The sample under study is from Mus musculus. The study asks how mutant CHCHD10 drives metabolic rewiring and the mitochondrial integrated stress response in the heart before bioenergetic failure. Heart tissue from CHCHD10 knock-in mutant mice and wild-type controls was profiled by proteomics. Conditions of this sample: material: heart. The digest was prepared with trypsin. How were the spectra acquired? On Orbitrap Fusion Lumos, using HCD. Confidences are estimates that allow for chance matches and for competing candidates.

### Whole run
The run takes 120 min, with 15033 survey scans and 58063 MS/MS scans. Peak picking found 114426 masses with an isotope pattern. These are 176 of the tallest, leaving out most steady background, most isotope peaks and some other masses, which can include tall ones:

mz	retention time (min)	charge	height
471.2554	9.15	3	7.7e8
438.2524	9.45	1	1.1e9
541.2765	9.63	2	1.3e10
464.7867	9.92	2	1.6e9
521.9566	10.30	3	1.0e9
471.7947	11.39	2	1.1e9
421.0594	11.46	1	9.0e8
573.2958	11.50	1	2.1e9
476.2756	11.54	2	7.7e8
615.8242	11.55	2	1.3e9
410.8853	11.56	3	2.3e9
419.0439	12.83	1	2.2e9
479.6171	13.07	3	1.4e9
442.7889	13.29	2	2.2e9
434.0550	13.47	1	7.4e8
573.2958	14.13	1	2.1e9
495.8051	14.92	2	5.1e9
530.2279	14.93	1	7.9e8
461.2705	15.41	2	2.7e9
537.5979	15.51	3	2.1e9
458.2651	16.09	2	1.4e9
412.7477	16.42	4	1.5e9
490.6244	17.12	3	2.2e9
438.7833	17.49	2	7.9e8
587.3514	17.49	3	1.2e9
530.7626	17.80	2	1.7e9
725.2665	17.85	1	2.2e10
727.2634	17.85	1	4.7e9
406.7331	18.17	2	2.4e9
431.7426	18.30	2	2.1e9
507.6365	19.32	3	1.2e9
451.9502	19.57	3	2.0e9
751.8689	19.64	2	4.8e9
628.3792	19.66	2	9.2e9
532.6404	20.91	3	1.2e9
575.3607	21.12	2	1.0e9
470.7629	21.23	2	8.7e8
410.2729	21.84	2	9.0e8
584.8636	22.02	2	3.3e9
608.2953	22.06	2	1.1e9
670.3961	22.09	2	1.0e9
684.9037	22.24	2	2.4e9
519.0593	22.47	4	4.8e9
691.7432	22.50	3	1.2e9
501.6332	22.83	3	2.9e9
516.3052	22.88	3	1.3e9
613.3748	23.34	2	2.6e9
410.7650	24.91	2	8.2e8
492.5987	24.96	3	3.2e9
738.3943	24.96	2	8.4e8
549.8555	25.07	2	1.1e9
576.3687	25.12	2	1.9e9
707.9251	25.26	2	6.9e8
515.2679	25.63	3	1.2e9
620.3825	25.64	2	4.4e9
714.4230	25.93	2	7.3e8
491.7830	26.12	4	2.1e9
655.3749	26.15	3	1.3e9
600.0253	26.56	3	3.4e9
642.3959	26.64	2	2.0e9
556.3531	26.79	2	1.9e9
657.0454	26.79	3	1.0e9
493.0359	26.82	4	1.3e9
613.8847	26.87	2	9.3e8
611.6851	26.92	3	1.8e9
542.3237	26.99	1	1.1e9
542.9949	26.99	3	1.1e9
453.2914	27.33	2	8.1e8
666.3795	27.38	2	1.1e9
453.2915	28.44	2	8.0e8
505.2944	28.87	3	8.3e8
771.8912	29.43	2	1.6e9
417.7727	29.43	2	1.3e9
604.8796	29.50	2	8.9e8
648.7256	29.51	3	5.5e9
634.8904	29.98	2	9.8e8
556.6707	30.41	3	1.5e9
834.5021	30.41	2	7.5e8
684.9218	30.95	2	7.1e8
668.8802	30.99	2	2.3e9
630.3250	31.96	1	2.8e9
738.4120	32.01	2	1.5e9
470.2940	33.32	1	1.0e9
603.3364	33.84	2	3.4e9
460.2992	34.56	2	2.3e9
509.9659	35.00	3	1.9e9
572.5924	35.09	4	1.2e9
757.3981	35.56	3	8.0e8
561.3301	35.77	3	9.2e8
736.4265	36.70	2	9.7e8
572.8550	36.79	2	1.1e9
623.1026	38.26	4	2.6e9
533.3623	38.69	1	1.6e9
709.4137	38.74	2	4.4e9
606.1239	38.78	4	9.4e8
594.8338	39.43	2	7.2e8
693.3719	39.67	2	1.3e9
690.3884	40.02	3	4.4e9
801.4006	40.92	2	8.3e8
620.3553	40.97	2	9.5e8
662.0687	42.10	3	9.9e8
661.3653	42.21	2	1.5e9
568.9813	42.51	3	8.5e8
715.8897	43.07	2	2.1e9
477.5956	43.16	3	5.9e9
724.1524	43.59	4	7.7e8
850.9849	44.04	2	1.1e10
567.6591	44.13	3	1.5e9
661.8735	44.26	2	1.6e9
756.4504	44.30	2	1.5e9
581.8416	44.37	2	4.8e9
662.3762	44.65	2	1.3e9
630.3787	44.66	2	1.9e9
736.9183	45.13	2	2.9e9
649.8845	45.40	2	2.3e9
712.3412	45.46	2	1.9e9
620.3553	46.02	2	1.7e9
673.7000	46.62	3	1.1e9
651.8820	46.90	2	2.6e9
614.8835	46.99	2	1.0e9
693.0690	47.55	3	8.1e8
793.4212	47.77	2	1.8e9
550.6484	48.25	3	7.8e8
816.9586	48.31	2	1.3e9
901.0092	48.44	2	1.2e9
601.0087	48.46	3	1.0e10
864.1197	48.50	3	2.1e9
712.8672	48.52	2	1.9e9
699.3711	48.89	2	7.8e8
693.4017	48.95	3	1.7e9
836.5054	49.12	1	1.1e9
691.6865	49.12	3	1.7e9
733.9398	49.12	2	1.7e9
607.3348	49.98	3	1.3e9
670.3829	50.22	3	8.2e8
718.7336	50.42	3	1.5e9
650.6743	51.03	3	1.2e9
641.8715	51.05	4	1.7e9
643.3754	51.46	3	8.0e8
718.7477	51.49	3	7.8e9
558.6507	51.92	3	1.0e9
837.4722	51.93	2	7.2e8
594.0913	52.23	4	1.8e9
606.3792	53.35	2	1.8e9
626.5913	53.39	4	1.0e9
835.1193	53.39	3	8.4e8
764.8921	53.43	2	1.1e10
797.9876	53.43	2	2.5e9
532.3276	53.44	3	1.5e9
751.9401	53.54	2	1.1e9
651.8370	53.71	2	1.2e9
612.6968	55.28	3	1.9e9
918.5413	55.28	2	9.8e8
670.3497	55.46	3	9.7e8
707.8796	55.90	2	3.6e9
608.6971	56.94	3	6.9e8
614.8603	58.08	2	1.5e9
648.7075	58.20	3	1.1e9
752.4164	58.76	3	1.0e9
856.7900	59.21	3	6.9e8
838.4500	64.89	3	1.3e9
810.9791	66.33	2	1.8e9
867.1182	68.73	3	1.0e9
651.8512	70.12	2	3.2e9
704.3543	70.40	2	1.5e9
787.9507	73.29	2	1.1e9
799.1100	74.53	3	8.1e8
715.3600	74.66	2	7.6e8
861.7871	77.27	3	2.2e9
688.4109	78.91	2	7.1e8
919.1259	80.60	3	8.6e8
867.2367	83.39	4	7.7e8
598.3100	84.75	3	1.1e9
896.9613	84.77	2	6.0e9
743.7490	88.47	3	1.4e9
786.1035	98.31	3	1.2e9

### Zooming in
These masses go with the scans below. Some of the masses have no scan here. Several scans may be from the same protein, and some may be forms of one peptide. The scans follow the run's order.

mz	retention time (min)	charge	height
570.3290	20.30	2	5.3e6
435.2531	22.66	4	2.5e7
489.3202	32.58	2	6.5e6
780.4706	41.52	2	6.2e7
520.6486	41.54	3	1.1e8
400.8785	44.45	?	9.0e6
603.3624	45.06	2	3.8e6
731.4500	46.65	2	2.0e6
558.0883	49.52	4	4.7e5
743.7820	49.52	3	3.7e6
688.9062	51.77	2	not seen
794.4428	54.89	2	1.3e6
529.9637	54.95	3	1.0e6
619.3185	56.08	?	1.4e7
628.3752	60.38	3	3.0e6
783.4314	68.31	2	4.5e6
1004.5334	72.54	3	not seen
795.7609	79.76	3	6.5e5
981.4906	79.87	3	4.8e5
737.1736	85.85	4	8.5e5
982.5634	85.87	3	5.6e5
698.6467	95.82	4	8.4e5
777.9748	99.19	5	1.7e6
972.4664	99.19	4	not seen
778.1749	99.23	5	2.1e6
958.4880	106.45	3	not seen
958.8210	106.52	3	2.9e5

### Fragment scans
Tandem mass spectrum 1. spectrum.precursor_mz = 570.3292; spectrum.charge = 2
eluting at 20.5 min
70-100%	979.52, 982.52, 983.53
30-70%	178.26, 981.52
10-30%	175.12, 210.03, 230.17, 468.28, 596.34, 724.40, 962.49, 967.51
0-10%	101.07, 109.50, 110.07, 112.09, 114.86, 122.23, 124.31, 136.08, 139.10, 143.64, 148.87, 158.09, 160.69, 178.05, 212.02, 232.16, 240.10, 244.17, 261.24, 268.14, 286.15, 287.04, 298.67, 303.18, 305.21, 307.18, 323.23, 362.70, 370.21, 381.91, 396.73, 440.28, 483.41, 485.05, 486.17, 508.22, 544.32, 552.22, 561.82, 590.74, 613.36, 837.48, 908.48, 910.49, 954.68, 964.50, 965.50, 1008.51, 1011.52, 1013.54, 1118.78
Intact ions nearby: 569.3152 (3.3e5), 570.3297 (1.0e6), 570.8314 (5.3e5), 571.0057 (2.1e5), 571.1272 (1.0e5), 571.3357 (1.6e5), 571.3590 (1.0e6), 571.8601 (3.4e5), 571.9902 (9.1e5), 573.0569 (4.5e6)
Candidate sequences: not identified

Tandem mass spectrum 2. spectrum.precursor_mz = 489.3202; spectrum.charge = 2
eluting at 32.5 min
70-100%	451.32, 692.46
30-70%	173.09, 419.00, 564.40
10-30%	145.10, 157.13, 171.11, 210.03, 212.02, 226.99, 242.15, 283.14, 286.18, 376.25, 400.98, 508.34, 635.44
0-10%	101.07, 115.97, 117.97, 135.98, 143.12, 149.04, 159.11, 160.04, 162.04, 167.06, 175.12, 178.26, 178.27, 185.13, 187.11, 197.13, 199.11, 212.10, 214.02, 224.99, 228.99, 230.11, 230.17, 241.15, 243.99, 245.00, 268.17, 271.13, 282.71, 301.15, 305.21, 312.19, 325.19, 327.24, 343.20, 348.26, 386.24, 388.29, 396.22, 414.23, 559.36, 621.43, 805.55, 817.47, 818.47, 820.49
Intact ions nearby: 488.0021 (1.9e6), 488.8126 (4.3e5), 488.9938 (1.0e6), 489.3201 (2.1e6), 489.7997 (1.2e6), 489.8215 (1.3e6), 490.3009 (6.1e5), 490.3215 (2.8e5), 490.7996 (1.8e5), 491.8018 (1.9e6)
Candidate sequences:
#1 TAIGALK[+304.2071] 95%
Protein: 26S proteasome non-ATPase regulatory subunit 13 (Psmd13, Q9WVJ2)
Fragment matches: 451.32 y_1, 564.40 y_2, 635.44 y_3, 692.46 y_4, 805.55 y_5, 173.09 b_2, 286.18 b_3, 343.20 b_4, 414.23 b_5, 268.17 b_3-H2O, 325.19 b_4-H2O, 396.22 b_5-H2O, 145.10 a_2, 386.24 a_5, 143.12 int. IG-CO, 157.13 int. AI-CO, 171.11 int. IG, 185.13 int. AI, 242.15 int. AIG, 305.21 cleaved tag

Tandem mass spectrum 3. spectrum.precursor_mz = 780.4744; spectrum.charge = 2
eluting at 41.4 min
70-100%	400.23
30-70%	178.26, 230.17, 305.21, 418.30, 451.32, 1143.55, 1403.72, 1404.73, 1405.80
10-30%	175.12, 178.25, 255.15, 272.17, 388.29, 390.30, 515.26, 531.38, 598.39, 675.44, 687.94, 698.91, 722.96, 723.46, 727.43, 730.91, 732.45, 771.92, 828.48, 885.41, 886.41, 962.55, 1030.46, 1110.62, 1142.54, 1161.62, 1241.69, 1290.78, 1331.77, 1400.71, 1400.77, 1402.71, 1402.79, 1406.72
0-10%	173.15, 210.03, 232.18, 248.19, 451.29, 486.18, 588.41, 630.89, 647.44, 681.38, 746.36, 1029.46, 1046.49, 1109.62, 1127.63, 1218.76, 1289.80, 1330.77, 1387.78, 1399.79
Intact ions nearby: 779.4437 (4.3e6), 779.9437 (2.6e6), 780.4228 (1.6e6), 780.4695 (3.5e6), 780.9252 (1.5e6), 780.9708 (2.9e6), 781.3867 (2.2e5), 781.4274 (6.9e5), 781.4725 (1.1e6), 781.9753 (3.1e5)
Candidate sequences:
#1 DALK[+304.2071]TEFK[+304.2071] 85%
Protein: ATP synthase F(1) complex subunit epsilon, mitochondrial (Atp5f1e, P56382)
Fragment matches: 451.32 y_1, 598.39 y_2, 727.43 y_3, 828.48 y_4, 630.89 y_5++, 722.96 y_7++, 732.45 b_4, 962.55 b_6, 1109.62 b_7, 305.21 cleaved tag, 1110.62 b_7 isotope

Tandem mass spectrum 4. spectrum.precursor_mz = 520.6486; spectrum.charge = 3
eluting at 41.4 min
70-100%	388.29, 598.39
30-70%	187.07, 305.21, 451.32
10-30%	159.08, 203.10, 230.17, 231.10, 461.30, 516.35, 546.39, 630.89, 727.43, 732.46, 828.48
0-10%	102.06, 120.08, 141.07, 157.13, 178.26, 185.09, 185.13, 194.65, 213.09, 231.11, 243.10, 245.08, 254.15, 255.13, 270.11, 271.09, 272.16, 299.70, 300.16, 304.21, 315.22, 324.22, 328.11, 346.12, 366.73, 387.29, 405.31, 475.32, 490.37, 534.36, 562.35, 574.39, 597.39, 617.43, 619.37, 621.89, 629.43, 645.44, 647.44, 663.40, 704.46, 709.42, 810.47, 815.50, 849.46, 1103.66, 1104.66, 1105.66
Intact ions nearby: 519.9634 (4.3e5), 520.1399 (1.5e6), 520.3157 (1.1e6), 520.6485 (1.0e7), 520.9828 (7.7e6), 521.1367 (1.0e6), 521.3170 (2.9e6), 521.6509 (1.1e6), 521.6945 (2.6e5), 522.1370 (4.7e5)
Same neutral mass as scan 3, at another charge and at about the same time. Recurring here: scan 3's b_4, y_1, y_2, y_3, y_4 and y_5++.
Candidate sequences:
#1 DALK[+304.2071]TEFK[+304.2071] 99%
Protein: ATP synthase F(1) complex subunit epsilon, mitochondrial (Atp5f1e, P56382)
Fragment matches: 451.32 y_1, 598.39 y_2, 299.70 y_2++, 727.43 y_3, 828.48 y_4, 630.89 y_5++, 187.07 b_2, 300.16 b_3, 732.46 b_4, 366.73 b_4++, 709.42 y_3-H2O, 810.47 y_4-H2O, 621.89 y_5-H2O++, 815.50 b_5-H2O, 159.08 a_2, 272.16 a_3, 704.46 a_4, 157.13 int. AL-CO, 185.13 int. AL, 203.10 int. TE-CO, 213.09 int. TE-H2O, 231.10 int. TE, 516.35 int. K[+304.2071]T-H2O, 534.36 int. K[+304.2071]T, 546.39 int. LK[+304.2071], 617.43 int. ALK[+304.2071], 629.43 int. LK[+304.2071]T-H2O, 647.44 int. LK[+304.2071]T, 663.40 int. K[+304.2071]TE, 102.06 immonium E, 120.08 immonium F, 305.21 cleaved tag

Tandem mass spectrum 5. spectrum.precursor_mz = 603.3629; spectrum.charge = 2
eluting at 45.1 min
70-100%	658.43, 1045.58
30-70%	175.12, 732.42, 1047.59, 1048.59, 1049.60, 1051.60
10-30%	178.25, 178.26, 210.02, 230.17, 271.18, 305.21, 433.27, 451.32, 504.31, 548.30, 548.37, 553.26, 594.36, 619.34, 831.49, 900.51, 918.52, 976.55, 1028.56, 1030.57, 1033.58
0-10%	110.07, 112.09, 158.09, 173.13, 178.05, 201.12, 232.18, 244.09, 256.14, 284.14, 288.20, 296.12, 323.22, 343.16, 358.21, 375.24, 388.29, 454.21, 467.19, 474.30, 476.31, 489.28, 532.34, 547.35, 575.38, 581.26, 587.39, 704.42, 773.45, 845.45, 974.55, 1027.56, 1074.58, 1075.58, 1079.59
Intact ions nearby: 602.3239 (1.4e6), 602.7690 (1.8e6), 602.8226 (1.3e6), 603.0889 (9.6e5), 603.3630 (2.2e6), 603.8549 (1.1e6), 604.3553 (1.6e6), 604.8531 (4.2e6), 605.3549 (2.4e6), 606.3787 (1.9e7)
Candidate sequences:
#1 [+304.2071]-QDALVSLR 99%
Protein: Protein RUFY3 (Rufy3, Q9D394)
Fragment matches: 175.12 y_1, 288.20 y_2, 375.24 y_3, 474.30 y_4, 587.39 y_5, 658.43 y_6, 773.45 y_7, 433.27 b_1, 548.30 b_2, 619.34 b_3, 732.42 b_4, 831.49 b_5, 918.52 b_6, 158.09 y_1-NH3, 271.18 y_2-NH3, 358.21 y_3-NH3, 900.51 b_6-H2O, 704.42 a_4, 594.36 prec-H2O++, 112.09 immonium R-NH3, 305.21 cleaved tag

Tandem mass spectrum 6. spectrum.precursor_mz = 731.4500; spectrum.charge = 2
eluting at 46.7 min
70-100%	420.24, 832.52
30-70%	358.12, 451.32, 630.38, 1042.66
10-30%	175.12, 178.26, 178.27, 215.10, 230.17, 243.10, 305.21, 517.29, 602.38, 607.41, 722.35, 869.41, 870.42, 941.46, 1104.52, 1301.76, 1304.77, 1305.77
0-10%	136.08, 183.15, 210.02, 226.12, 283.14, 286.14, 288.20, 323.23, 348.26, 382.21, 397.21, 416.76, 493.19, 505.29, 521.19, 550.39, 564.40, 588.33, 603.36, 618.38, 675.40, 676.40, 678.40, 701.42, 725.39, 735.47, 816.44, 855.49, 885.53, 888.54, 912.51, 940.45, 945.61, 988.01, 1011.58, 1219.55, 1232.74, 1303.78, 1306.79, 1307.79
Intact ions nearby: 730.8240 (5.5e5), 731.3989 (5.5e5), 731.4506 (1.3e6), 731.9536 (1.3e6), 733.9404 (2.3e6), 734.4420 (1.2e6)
Candidate sequences:
#1 [+304.2071]-DPLPQGVK[+304.2071] 99%
Protein: Paralemmin-1 (Palm, Q9Z0P4)
Fragment matches: 451.32 y_1, 550.39 y_2, 607.41 y_3, 735.47 y_4, 832.52 y_5, 416.76 y_5++, 945.61 y_6, 1042.66 y_7, 420.24 b_1, 517.29 b_2, 630.38 b_3, 855.49 b_5, 912.51 b_6, 1011.58 b_7, 602.38 a_3, 226.12 int. PQ, 283.14 int. PQG, 382.21 int. PQGV, 305.21 cleaved tag

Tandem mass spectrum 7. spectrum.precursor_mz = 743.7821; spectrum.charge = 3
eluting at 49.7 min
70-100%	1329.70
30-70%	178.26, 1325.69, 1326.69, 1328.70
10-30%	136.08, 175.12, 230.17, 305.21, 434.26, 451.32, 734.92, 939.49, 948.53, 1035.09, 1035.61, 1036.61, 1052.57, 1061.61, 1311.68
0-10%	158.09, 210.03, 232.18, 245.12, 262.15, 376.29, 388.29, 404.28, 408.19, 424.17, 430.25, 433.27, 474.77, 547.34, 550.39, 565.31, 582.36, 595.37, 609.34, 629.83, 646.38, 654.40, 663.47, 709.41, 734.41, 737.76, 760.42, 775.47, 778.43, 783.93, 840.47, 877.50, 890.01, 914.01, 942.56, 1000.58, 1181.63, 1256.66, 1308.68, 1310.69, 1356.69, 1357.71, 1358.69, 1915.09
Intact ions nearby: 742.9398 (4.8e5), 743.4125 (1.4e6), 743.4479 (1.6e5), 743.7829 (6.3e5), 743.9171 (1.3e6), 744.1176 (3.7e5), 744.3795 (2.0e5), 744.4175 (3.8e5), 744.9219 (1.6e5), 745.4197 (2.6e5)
Candidate sequences:
#1 [+304.2071]-QLEQSEK[+304.2071]DLVK[+304.2071] 90%
Protein: Protein RUFY3 (Rufy3, Q9D394)
Fragment matches: 451.32 y_1, 550.39 y_2, 663.47 y_3, 433.27 b_1, 783.93 b_8++, 840.47 b_9++, 890.01 b_10++, 305.21 cleaved tag
Likely interfering peptide: [+304.2071]-ELGSSVALYSR (2+, m/z 743.41): 175.12 y_1, 262.15 y_2, 547.34 b_2, 609.34 y_5, 778.43 b_5, 877.50 b_6, 939.49 y_9, 948.53 b_7, 1052.57 y_10, 1061.61 b_8

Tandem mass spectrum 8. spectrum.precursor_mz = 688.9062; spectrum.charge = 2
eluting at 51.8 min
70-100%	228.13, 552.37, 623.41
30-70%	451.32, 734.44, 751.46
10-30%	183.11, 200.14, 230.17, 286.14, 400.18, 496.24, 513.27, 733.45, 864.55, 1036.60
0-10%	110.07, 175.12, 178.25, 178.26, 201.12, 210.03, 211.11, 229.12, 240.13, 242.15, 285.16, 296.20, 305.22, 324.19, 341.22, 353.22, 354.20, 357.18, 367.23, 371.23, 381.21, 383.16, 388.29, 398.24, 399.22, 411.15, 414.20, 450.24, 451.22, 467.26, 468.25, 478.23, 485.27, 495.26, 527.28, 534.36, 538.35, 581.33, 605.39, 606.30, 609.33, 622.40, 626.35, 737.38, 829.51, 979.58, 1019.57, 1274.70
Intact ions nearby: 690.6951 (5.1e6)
Candidate sequences:
#1 LNIGDLQATK[+304.2071] 99%
Protein: 26S proteasome non-ATPase regulatory subunit 13 (Psmd13, Q9WVJ2)
Fragment matches: 451.32 y_1, 552.37 y_2, 623.41 y_3, 751.46 y_4, 864.55 y_5, 979.58 y_6, 1036.60 y_7, 228.13 b_2, 341.22 b_3, 398.24 b_4, 513.27 b_5, 626.35 b_6, 534.36 y_2-H2O, 605.39 y_3-H2O, 733.45 y_4-H2O, 734.44 y_4-NH3, 1019.57 y_7-NH3, 211.11 b_2-NH3, 324.19 b_3-NH3, 381.21 b_4-NH3, 495.26 b_5-H2O, 496.24 b_5-NH3, 609.33 b_6-NH3, 737.38 b_7-NH3, 200.14 a_2, 485.27 a_5, 201.12 int. DL-CO, 229.12 int. DL, 242.15 int. LQ, 285.16 int. NIG, 286.14 int. IGD, 357.18 int. DLQ, 399.22 int. IGDL, 400.18 int. NIGD, 414.20 int. GDLQ, 305.22 cleaved tag

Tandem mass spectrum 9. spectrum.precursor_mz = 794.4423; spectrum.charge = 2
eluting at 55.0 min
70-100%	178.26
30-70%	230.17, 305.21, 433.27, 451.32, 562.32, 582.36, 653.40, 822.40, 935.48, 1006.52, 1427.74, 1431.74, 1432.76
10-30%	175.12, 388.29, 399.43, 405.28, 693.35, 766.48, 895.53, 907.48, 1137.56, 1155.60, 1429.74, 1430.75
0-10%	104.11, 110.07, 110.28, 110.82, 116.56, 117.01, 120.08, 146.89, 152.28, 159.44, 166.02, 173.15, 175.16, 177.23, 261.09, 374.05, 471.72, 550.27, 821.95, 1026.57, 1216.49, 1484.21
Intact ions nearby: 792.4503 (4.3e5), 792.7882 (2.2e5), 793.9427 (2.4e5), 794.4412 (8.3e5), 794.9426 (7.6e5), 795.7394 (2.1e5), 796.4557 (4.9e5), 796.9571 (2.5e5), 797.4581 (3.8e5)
Candidate sequences:
#1 [+304.2071]-QEMELAMK[+304.2071] 99%
Protein: Protein RUFY3 (Rufy3, Q9D394)
Fragment matches: 451.32 y_1, 582.36 y_2, 653.40 y_3, 766.48 y_4, 895.53 y_5, 1026.57 y_6, 1155.60 y_7, 433.27 b_1, 562.32 b_2, 693.35 b_3, 822.40 b_4, 935.48 b_5, 1006.52 b_6, 1137.56 b_7, 405.28 a_1, 907.48 a_5, 261.09 int. EM, 305.21 cleaved tag

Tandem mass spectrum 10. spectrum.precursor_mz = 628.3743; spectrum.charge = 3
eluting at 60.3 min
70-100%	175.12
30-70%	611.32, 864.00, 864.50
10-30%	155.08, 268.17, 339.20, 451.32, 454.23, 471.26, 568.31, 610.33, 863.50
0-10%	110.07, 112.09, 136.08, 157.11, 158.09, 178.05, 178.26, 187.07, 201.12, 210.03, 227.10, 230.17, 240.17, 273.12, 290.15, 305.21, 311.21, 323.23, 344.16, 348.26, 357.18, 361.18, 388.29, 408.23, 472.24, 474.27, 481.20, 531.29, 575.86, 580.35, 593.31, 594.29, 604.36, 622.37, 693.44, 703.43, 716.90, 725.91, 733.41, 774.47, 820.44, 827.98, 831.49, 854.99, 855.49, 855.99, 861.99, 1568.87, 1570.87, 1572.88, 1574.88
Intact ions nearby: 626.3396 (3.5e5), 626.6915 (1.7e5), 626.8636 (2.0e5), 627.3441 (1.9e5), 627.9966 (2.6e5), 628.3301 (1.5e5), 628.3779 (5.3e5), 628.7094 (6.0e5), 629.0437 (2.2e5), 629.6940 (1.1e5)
Candidate sequences:
#1 [+304.2071]-GLEESITRLEK[+304.2071] 90%
Protein: Paralemmin-1 (Palm, Q9Z0P4)
Fragment matches: 451.32 y_1, 693.44 y_3, 575.86 y_7++, 604.36 b_3, 733.41 b_4, 820.44 b_5, 716.90 b_10++, 622.37 prec-H2O+++, 112.09 immonium R-NH3, 305.21 cleaved tag

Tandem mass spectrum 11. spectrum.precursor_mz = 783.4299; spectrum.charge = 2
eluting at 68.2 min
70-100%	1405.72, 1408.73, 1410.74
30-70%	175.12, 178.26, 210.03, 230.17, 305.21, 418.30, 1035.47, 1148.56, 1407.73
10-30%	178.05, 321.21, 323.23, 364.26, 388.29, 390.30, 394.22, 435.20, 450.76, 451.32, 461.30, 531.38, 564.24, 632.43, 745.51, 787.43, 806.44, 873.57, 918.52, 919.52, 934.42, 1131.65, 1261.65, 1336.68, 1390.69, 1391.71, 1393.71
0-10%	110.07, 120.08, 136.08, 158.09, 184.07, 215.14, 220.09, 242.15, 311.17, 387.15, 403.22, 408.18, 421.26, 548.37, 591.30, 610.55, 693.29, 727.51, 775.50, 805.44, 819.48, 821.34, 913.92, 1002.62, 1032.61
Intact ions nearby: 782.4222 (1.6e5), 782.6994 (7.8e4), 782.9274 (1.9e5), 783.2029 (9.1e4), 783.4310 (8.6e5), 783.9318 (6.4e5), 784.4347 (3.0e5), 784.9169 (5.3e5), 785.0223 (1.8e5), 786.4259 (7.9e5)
Candidate sequences:
#1 [+304.2071]-IITLQEEMER 99%
Protein: Protein RUFY3 (Rufy3, Q9D394)
Fragment matches: 175.12 y_1, 435.20 y_3, 564.24 y_4, 693.29 y_5, 821.34 y_6, 934.42 y_7, 1035.47 y_8, 1148.56 y_9, 418.30 b_1, 531.38 b_2, 632.43 b_3, 745.51 b_4, 873.57 b_5, 1002.62 b_6, 1131.65 b_7, 158.09 y_1-NH3, 727.51 b_4-H2O, 390.30 a_1, 387.15 int. QEE, 305.21 cleaved tag

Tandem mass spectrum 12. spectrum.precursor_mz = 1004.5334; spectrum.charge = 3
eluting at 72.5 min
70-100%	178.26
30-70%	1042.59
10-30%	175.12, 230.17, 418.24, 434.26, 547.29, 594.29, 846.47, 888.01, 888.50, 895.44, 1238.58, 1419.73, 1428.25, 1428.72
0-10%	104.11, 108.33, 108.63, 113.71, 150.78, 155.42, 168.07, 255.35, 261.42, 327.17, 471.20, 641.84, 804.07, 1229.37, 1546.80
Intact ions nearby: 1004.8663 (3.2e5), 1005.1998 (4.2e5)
Candidate sequences:
#1 [+304.2071]-EC[+57.0215]LGMNLDGNK[+304.2071]EPVSLVESGVR 90%
Protein: tRNA (guanine(6)-N(2))-methyltransferase THUMP3 (Thumpd3, P97770)
Fragment matches: 175.12 y_1, 418.24 y_4, 547.29 y_5, 846.47 y_8, 1042.59 y_10, 888.01 y_14++, 434.26 b_1, 594.29 b_2, 895.44 b_5

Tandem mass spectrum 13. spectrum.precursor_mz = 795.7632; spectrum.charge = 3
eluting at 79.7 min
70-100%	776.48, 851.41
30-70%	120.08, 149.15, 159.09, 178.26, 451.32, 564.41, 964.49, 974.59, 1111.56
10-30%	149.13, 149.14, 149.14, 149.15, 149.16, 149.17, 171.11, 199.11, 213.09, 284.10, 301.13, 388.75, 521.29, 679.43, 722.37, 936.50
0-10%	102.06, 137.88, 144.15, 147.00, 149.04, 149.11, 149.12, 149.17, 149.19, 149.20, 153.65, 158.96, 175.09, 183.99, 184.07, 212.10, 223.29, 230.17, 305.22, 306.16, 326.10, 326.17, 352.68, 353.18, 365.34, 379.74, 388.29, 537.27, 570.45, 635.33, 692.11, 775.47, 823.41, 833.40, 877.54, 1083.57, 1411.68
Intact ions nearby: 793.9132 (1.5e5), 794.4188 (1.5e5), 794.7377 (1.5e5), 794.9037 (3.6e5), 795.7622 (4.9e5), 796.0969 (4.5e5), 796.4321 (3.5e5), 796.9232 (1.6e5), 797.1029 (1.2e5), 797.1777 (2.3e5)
Candidate sequences:
#1 [+304.2071]-TDNSEIFWNPTPDIK[+304.2071] 90%
Protein: Oxysterol-binding protein-related protein 8 (Osbpl8, B9EJ86)
Fragment matches: 451.32 y_1, 564.41 y_2, 679.43 y_3, 776.48 y_4, 388.75 y_4++, 877.54 y_5, 974.59 y_6, 521.29 b_2, 635.33 b_3, 722.37 b_4, 851.41 b_5, 964.49 b_6, 1111.56 b_7, 1411.68 b_9, 379.74 y_4-H2O++, 833.40 b_5-H2O, 823.41 a_5, 936.50 a_6, 1083.57 a_7, 171.11 int. PT-CO, 199.11 int. PT, 212.10 int. NP, 213.09 int. PD, 301.13 int. WN, 326.17 int. PDI, 102.06 immonium E, 120.08 immonium F, 159.09 immonium W, 305.22 cleaved tag

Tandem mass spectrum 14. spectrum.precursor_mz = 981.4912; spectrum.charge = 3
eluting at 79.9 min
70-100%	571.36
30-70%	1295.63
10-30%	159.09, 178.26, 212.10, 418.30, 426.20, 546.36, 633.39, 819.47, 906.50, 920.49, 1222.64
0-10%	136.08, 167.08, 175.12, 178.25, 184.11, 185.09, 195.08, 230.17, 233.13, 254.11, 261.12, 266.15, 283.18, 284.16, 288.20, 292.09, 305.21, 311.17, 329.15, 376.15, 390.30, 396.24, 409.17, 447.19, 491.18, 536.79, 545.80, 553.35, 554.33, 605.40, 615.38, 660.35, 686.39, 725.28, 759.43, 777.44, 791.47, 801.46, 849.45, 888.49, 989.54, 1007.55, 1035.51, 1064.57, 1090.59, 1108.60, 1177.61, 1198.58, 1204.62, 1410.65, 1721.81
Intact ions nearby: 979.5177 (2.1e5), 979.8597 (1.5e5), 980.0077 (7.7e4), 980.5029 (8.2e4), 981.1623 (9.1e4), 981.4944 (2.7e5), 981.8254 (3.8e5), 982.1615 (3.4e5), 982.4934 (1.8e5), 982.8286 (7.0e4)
Candidate sequences:
#1 [+304.2071]-IQSWSTTNPNVDPYDAYDPSVLR 99%
Protein: Striatin (Strn, O55106)
Fragment matches: 175.12 y_1, 288.20 y_2, 571.36 y_5, 686.39 y_6, 849.45 y_7, 920.49 y_8, 1035.51 y_9, 1198.58 y_10, 1295.63 y_11, 1410.65 y_12, 418.30 b_1, 546.36 b_2, 633.39 b_3, 819.47 b_4, 906.50 b_5, 1007.55 b_6, 1108.60 b_7, 1222.64 b_8, 553.35 y_5-H2O, 554.33 y_5-NH3, 615.38 b_3-H2O, 801.46 b_4-H2O, 888.49 b_5-H2O, 989.54 b_6-H2O, 1090.59 b_7-H2O, 1204.62 b_8-H2O, 390.30 a_1, 605.40 a_3, 791.47 a_4, 167.08 int. PS-H2O, 184.11 int. NP-CO, 185.09 int. PS, 212.10 int. NP, 233.13 int. PY-CO, 261.12 int. PY, 266.15 int. PSV-H2O, 284.16 int. PSV, 311.17 int. PNV, 329.15 int. NVD, 376.15 int. DPY, 426.20 int. PNVD, 447.19 int. PYDA, 491.18 int. DPYD, 725.28 int. PYDAYD, 136.08 immonium Y, 159.09 immonium W, 305.21 cleaved tag

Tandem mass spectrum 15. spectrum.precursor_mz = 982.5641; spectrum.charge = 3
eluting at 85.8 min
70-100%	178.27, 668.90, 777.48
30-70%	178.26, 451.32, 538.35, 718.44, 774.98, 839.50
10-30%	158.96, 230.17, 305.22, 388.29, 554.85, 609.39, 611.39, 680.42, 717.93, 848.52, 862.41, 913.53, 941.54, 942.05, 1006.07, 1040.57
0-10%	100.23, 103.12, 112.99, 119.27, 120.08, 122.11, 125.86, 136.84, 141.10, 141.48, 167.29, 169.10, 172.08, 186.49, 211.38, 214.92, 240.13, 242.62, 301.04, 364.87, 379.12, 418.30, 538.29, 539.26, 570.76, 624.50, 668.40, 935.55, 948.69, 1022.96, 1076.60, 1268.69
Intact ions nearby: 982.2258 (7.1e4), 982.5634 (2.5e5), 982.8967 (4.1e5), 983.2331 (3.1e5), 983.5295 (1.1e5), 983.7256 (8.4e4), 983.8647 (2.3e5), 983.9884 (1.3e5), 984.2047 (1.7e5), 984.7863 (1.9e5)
Candidate sequences:
#1 [+304.2071]-LEK[+304.2071]EIDVLEFGESAPAASK[+304.2071] 99%
Protein: Paralemmin-1 (Palm, Q9Z0P4)
Fragment matches: 451.32 y_1, 538.35 y_2, 609.39 y_3, 680.42 y_4, 777.48 y_5, 848.52 y_6, 935.55 y_7, 1268.69 y_10, 418.30 b_1, 554.85 b_4++, 611.39 b_5++, 668.90 b_6++, 718.44 b_7++, 774.98 b_8++, 839.50 b_9++, 941.54 b_11++, 1006.07 b_12++, 1040.57 b_13-H2O++, 141.10 int. AP-CO, 169.10 int. AP, 240.13 int. APA, 120.08 immonium F, 305.22 cleaved tag, 942.05 b_11++ isotope

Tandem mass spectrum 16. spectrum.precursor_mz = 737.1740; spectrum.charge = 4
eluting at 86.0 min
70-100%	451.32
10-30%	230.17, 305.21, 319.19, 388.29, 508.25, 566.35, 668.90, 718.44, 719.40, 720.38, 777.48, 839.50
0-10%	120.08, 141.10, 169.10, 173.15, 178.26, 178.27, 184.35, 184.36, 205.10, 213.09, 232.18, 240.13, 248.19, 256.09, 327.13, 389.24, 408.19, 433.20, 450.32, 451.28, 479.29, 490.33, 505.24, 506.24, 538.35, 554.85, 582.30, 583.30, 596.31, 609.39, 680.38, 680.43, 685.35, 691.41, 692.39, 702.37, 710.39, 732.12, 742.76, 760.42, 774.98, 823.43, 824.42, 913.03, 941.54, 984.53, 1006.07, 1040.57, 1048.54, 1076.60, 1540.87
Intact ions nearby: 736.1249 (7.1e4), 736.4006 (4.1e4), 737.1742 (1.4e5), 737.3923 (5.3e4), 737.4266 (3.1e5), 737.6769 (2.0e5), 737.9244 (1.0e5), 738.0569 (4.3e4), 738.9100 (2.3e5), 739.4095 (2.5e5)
Same neutral mass as scan 15, at another charge and at about the same time. The peaks in common include scan 15's b_9++, b_11++, b_12++, y_1, y_2, y_3, y_4 and y_5.
Candidate sequences:
#1 [+304.2071]-LEK[+304.2071]EIDVLEFGESAPAASK[+304.2071] 99%
Protein: Paralemmin-1 (Palm, Q9Z0P4)
Fragment matches: 451.32 y_1, 538.35 y_2, 609.39 y_3, 680.43 y_4, 777.48 y_5, 389.24 y_5++, 490.33 b_3++, 554.85 b_4++, 668.90 b_6++, 718.44 b_7++, 774.98 b_8++, 839.50 b_9++, 913.03 b_10++, 941.54 b_11++, 1006.07 b_12++, 1040.57 b_13-H2O++, 141.10 int. AP-CO, 169.10 int. AP, 205.10 int. FG, 240.13 int. APA, 120.08 immonium F, 305.21 cleaved tag

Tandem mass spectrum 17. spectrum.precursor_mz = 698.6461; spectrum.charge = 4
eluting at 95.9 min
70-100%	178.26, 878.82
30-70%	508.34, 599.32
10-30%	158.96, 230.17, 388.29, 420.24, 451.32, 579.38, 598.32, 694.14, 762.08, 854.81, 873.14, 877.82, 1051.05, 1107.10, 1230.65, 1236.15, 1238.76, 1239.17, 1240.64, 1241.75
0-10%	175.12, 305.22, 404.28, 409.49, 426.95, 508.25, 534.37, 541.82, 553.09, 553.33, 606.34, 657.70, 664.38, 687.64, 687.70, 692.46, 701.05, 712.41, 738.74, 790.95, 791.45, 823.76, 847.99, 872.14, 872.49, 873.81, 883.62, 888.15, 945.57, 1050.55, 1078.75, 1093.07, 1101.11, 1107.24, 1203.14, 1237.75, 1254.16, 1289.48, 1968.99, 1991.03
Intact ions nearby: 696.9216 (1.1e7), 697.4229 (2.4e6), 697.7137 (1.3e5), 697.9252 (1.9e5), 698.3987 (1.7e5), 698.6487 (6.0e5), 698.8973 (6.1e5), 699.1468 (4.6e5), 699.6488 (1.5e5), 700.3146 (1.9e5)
Candidate sequences:
#1 [+304.2071]-DTK[+304.2071]EEVLRDFEELAGK[+304.2071] 99%
Protein: tRNA (guanine(6)-N(2))-methyltransferase THUMP3 (Thumpd3, P97770)
Fragment matches: 451.32 y_1, 508.34 y_2, 579.38 y_3, 692.46 y_4, 790.95 y_11++, 791.45 y_15+++, 420.24 b_1, 541.82 b_4++, 606.34 b_5++, 712.41 b_7++, 847.99 b_9++, 657.70 b_11+++, 1050.55 b_12++, 1107.10 b_13++, 762.08 b_14+++, 598.32 y_8-NH3++, 694.14 prec-H2O++++, 305.22 cleaved tag, 1051.05 b_12++ isotope

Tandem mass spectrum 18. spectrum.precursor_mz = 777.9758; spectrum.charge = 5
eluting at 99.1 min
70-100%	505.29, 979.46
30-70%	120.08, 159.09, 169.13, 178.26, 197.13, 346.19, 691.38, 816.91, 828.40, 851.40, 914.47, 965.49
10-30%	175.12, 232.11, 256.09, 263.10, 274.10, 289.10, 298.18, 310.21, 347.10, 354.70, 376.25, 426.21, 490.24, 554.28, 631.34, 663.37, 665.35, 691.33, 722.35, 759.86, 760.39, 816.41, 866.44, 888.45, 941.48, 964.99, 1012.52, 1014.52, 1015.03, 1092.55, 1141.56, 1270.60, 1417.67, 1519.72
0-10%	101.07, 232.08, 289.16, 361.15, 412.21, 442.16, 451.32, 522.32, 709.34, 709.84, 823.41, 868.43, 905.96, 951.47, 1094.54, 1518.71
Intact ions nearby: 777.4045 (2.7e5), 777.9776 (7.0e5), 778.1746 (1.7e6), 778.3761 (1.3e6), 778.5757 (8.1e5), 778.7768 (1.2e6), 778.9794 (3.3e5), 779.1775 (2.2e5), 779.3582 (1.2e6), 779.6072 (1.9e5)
Candidate sequences:
#1 [+304.2071]-AEWC[+57.0215]QIFDGTDAC[+57.0215]VTPVLTFEEALHHQHNR 99%
Protein: Alpha-methylacyl-CoA racemase (Amacr, O09174)
Fragment matches: 175.12 y_1, 289.16 y_2, 554.28 y_4, 691.33 y_5, 828.40 y_6, 941.48 y_7, 1012.52 y_8, 1141.56 y_9, 1270.60 y_10, 1417.67 y_11, 709.34 y_11++, 1518.71 y_12, 759.86 y_12++, 816.41 y_13++, 914.47 y_15++, 964.99 y_16++, 1014.52 y_17++, 1094.54 y_18++, 376.25 b_1, 505.29 b_2, 691.38 b_3, 851.40 b_4, 979.46 b_5, 1092.55 b_6, 905.96 y_15-NH3++, 663.37 a_3, 823.41 a_4, 951.47 a_5, 169.13 int. PV-CO, 197.13 int. PV, 232.08 int. AC[+57.0215], 256.09 int. DGT-H2O, 263.10 int. FD, 274.10 int. DGT, 289.10 int. C[+57.0215]Q, 298.18 int. VTP, 310.21 int. PVL, 347.10 int. DAC[+57.0215], 361.15 int. C[+57.0215]VT, 101.07 immonium Q, 120.08 immonium F, 159.09 immonium W, 709.84 y_11++ isotope, 816.91 y_13++ isotope, 965.49 y_16++ isotope, 1015.03 y_17++ isotope, 1519.72 y_12 isotope

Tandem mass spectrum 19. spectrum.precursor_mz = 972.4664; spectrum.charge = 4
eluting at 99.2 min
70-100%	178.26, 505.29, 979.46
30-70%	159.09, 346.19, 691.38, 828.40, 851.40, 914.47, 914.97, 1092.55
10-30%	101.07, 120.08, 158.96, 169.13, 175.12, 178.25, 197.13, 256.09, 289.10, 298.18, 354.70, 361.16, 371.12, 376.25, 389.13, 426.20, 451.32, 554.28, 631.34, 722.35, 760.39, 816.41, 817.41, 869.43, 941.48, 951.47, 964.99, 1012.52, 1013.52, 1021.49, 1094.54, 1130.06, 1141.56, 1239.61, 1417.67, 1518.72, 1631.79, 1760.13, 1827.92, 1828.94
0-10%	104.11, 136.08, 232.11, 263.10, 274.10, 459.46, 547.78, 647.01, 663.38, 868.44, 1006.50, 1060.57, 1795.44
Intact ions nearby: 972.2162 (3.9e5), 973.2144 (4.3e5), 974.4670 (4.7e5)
Candidate sequences:
#1 [+304.2071]-AEWC[+57.0215]QIFDGTDAC[+57.0215]VTPVLTFEEALHHQHNR picked at isotope +1 99%
Protein: Alpha-methylacyl-CoA racemase (Amacr, O09174)
Fragment matches: 175.12 y_1, 554.28 y_4, 828.40 y_6, 941.48 y_7, 1012.52 y_8, 1141.56 y_9, 1417.67 y_11, 1518.72 y_12, 1631.79 y_13, 816.41 y_13++, 1827.92 y_15, 914.47 y_15++, 964.99 y_16++, 1094.54 y_18++, 1130.06 y_19++, 376.25 b_1, 505.29 b_2, 851.40 b_4, 979.46 b_5, 1092.55 b_6, 1239.61 b_7, 663.38 a_3, 951.47 a_5, 169.13 int. PV-CO, 197.13 int. PV, 256.09 int. DGT-H2O, 263.10 int. FD, 274.10 int. DGT, 289.10 int. C[+57.0215]Q, 298.18 int. VTP, 361.16 int. C[+57.0215]VT, 389.13 int. DGTD, 101.07 immonium Q, 120.08 immonium F, 159.09 immonium W, 914.97 y_15++ isotope, 1013.52 y_8 isotope, 1828.94 y_15 isotope

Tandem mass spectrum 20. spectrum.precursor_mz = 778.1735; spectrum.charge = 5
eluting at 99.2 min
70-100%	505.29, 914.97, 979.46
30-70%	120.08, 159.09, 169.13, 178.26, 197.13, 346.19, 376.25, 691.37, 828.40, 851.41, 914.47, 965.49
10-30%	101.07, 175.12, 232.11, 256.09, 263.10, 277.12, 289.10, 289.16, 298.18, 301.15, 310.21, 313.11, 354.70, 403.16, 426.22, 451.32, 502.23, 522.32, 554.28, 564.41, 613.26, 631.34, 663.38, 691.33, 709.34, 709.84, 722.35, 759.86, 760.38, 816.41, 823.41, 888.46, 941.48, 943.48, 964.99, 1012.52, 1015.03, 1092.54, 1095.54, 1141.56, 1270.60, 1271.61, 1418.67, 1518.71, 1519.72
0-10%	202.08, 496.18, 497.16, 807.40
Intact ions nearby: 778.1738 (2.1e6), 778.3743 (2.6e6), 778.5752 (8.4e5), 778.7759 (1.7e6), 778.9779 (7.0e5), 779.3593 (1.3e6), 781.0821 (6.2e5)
Candidate sequences:
#1 [+304.2071]-AEWC[+57.0215]QIFDGTDAC[+57.0215]VTPVLTFEEALHHQHNR picked at isotope +1 99%
Protein: Alpha-methylacyl-CoA racemase (Amacr, O09174)
Fragment matches: 175.12 y_1, 289.16 y_2, 426.22 y_3, 554.28 y_4, 691.33 y_5, 828.40 y_6, 941.48 y_7, 1012.52 y_8, 1141.56 y_9, 1270.60 y_10, 709.34 y_11++, 1518.71 y_12, 759.86 y_12++, 816.41 y_13++, 914.47 y_15++, 964.99 y_16++, 376.25 b_1, 505.29 b_2, 691.37 b_3, 851.41 b_4, 979.46 b_5, 1092.54 b_6, 807.40 y_13-H2O++, 663.38 a_3, 823.41 a_4, 169.13 int. PV-CO, 197.13 int. PV, 263.10 int. FD, 277.12 int. FE, 289.10 int. C[+57.0215]Q, 298.18 int. VTP, 310.21 int. PVL, 101.07 immonium Q, 120.08 immonium F, 159.09 immonium W, 709.84 y_11++ isotope, 914.97 y_15++ isotope, 965.49 y_16++ isotope, 1271.61 y_10 isotope, 1519.72 y_12 isotope

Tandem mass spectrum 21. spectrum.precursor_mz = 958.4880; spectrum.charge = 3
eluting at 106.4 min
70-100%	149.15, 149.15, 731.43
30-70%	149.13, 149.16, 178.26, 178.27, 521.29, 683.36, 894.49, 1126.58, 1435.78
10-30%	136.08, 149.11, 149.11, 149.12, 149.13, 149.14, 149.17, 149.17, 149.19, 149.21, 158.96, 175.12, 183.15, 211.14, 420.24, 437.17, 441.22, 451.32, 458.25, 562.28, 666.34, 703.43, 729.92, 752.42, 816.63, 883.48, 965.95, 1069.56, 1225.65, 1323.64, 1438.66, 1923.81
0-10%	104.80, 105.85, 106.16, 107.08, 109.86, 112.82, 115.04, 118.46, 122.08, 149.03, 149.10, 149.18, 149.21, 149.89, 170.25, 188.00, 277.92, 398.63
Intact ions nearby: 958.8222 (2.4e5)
Candidate sequences:
#1 [+304.2071]-DTPIYNDEADPLVGWSLPQPWR 99%
Protein: Alpha-L-iduronidase (Idua, P48441)
Fragment matches: 175.12 y_1, 458.25 y_3, 683.36 y_5, 883.48 y_7, 1069.56 y_8, 1126.58 y_9, 1225.65 y_10, 1435.78 y_12, 420.24 b_1, 521.29 b_2, 731.43 b_4, 894.49 b_5, 1323.64 b_9, 1438.66 b_10, 441.22 y_3-NH3, 666.34 y_5-NH3, 703.43 a_4, 136.08 immonium Y

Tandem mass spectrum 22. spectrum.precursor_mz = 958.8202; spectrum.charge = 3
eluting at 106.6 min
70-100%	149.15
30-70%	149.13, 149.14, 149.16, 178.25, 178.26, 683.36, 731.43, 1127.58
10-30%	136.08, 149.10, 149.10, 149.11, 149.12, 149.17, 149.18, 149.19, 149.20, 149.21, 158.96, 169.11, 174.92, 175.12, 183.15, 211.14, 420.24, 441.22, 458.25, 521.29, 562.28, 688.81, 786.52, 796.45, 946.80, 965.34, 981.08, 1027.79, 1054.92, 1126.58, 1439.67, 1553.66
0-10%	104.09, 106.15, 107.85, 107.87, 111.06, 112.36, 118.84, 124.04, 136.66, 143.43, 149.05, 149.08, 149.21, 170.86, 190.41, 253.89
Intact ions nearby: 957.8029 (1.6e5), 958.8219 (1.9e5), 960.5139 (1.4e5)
Candidate sequences:
#1 [+304.2071]-DTPIYNDEADPLVGWSLPQPWR picked at isotope +1 90%
Protein: Alpha-L-iduronidase (Idua, P48441)
Fragment matches: 175.12 y_1, 458.25 y_3, 683.36 y_5, 796.45 y_6, 1126.58 y_9, 420.24 b_1, 521.29 b_2, 731.43 b_4, 441.22 y_3-NH3, 136.08 immonium Y, 1127.58 y_9 isotope

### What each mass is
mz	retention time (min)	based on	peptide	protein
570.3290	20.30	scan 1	no label	-
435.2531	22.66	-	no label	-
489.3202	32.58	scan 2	TAIGALK[+304.2071]	Psmd13
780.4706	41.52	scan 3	DALK[+304.2071]TEFK[+304.2071]	Atp5f1e
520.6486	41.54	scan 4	DALK[+304.2071]TEFK[+304.2071]	Atp5f1e
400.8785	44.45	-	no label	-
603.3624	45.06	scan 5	[+304.2071]-QDALVSLR	Rufy3
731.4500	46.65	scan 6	[+304.2071]-DPLPQGVK[+304.2071]	Palm
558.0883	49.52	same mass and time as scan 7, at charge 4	[+304.2071]-QLEQSEK[+304.2071]DLVK[+304.2071]	Rufy3
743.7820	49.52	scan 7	[+304.2071]-QLEQSEK[+304.2071]DLVK[+304.2071]	Rufy3
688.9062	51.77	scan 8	LNIGDLQATK[+304.2071]	Psmd13
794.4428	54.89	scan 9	[+304.2071]-QEMELAMK[+304.2071]	Rufy3
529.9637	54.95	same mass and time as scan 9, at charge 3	[+304.2071]-QEMELAMK[+304.2071]	Rufy3
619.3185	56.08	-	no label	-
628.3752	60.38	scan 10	[+304.2071]-GLEESITRLEK[+304.2071]	Palm
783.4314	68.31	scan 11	[+304.2071]-IITLQEEMER	Rufy3
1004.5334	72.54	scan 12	[+304.2071]-EC[+57.0215]LGMNLDGNK[+304.2071]EPVSLVESGVR	Thumpd3
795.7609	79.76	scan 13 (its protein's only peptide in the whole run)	[+304.2071]-TDNSEIFWNPTPDIK[+304.2071]	Osbpl8 (rests on one peptide)
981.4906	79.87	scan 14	[+304.2071]-IQSWSTTNPNVDPYDAYDPSVLR	Strn
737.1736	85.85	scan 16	[+304.2071]-LEK[+304.2071]EIDVLEFGESAPAASK[+304.2071]	Palm
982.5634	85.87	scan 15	[+304.2071]-LEK[+304.2071]EIDVLEFGESAPAASK[+304.2071]	Palm
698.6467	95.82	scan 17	[+304.2071]-DTK[+304.2071]EEVLRDFEELAGK[+304.2071]	Thumpd3
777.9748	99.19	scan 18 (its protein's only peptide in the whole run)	[+304.2071]-AEWC[+57.0215]QIFDGTDAC[+57.0215]VTPVLTFEEALHHQHNR	Amacr (rests on one peptide)
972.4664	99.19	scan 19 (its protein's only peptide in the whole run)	[+304.2071]-AEWC[+57.0215]QIFDGTDAC[+57.0215]VTPVLTFEEALHHQHNR picked at isotope +1	Amacr (rests on one peptide)
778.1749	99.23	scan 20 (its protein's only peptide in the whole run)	[+304.2071]-AEWC[+57.0215]QIFDGTDAC[+57.0215]VTPVLTFEEALHHQHNR picked at isotope +1	Amacr (rests on one peptide)
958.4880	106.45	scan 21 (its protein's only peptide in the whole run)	[+304.2071]-DTPIYNDEADPLVGWSLPQPWR	Idua (rests on one peptide)
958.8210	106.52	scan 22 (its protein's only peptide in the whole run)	[+304.2071]-DTPIYNDEADPLVGWSLPQPWR picked at isotope +1	Idua (rests on one peptide)

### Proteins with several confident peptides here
- Scans 2 and 8: 2 peptides of 26S proteasome non-ATPase regulatory subunit 13 (Psmd13, Q9WVJ2). These scans cover residues 116-132 of its 376 residues.
- Scans 5, 7, 9 and 11: 4 peptides of Protein RUFY3 (Rufy3, Q9D394). These scans cover residues 306-315, 371-378, 388-395 and 442-452 of its 469 residues.
- Scans 6, 10, 15 and 16: 3 peptides of Paralemmin-1 (Palm, Q9Z0P4). These scans cover residues 83-109 and 196-203 of its 383 residues.
- Scans 12 and 17: 2 peptides of tRNA (guanine(6)-N(2))-methyltransferase THUMP3 (Thumpd3, P97770). These scans cover residues 11-32 and 110-125 of its 505 residues.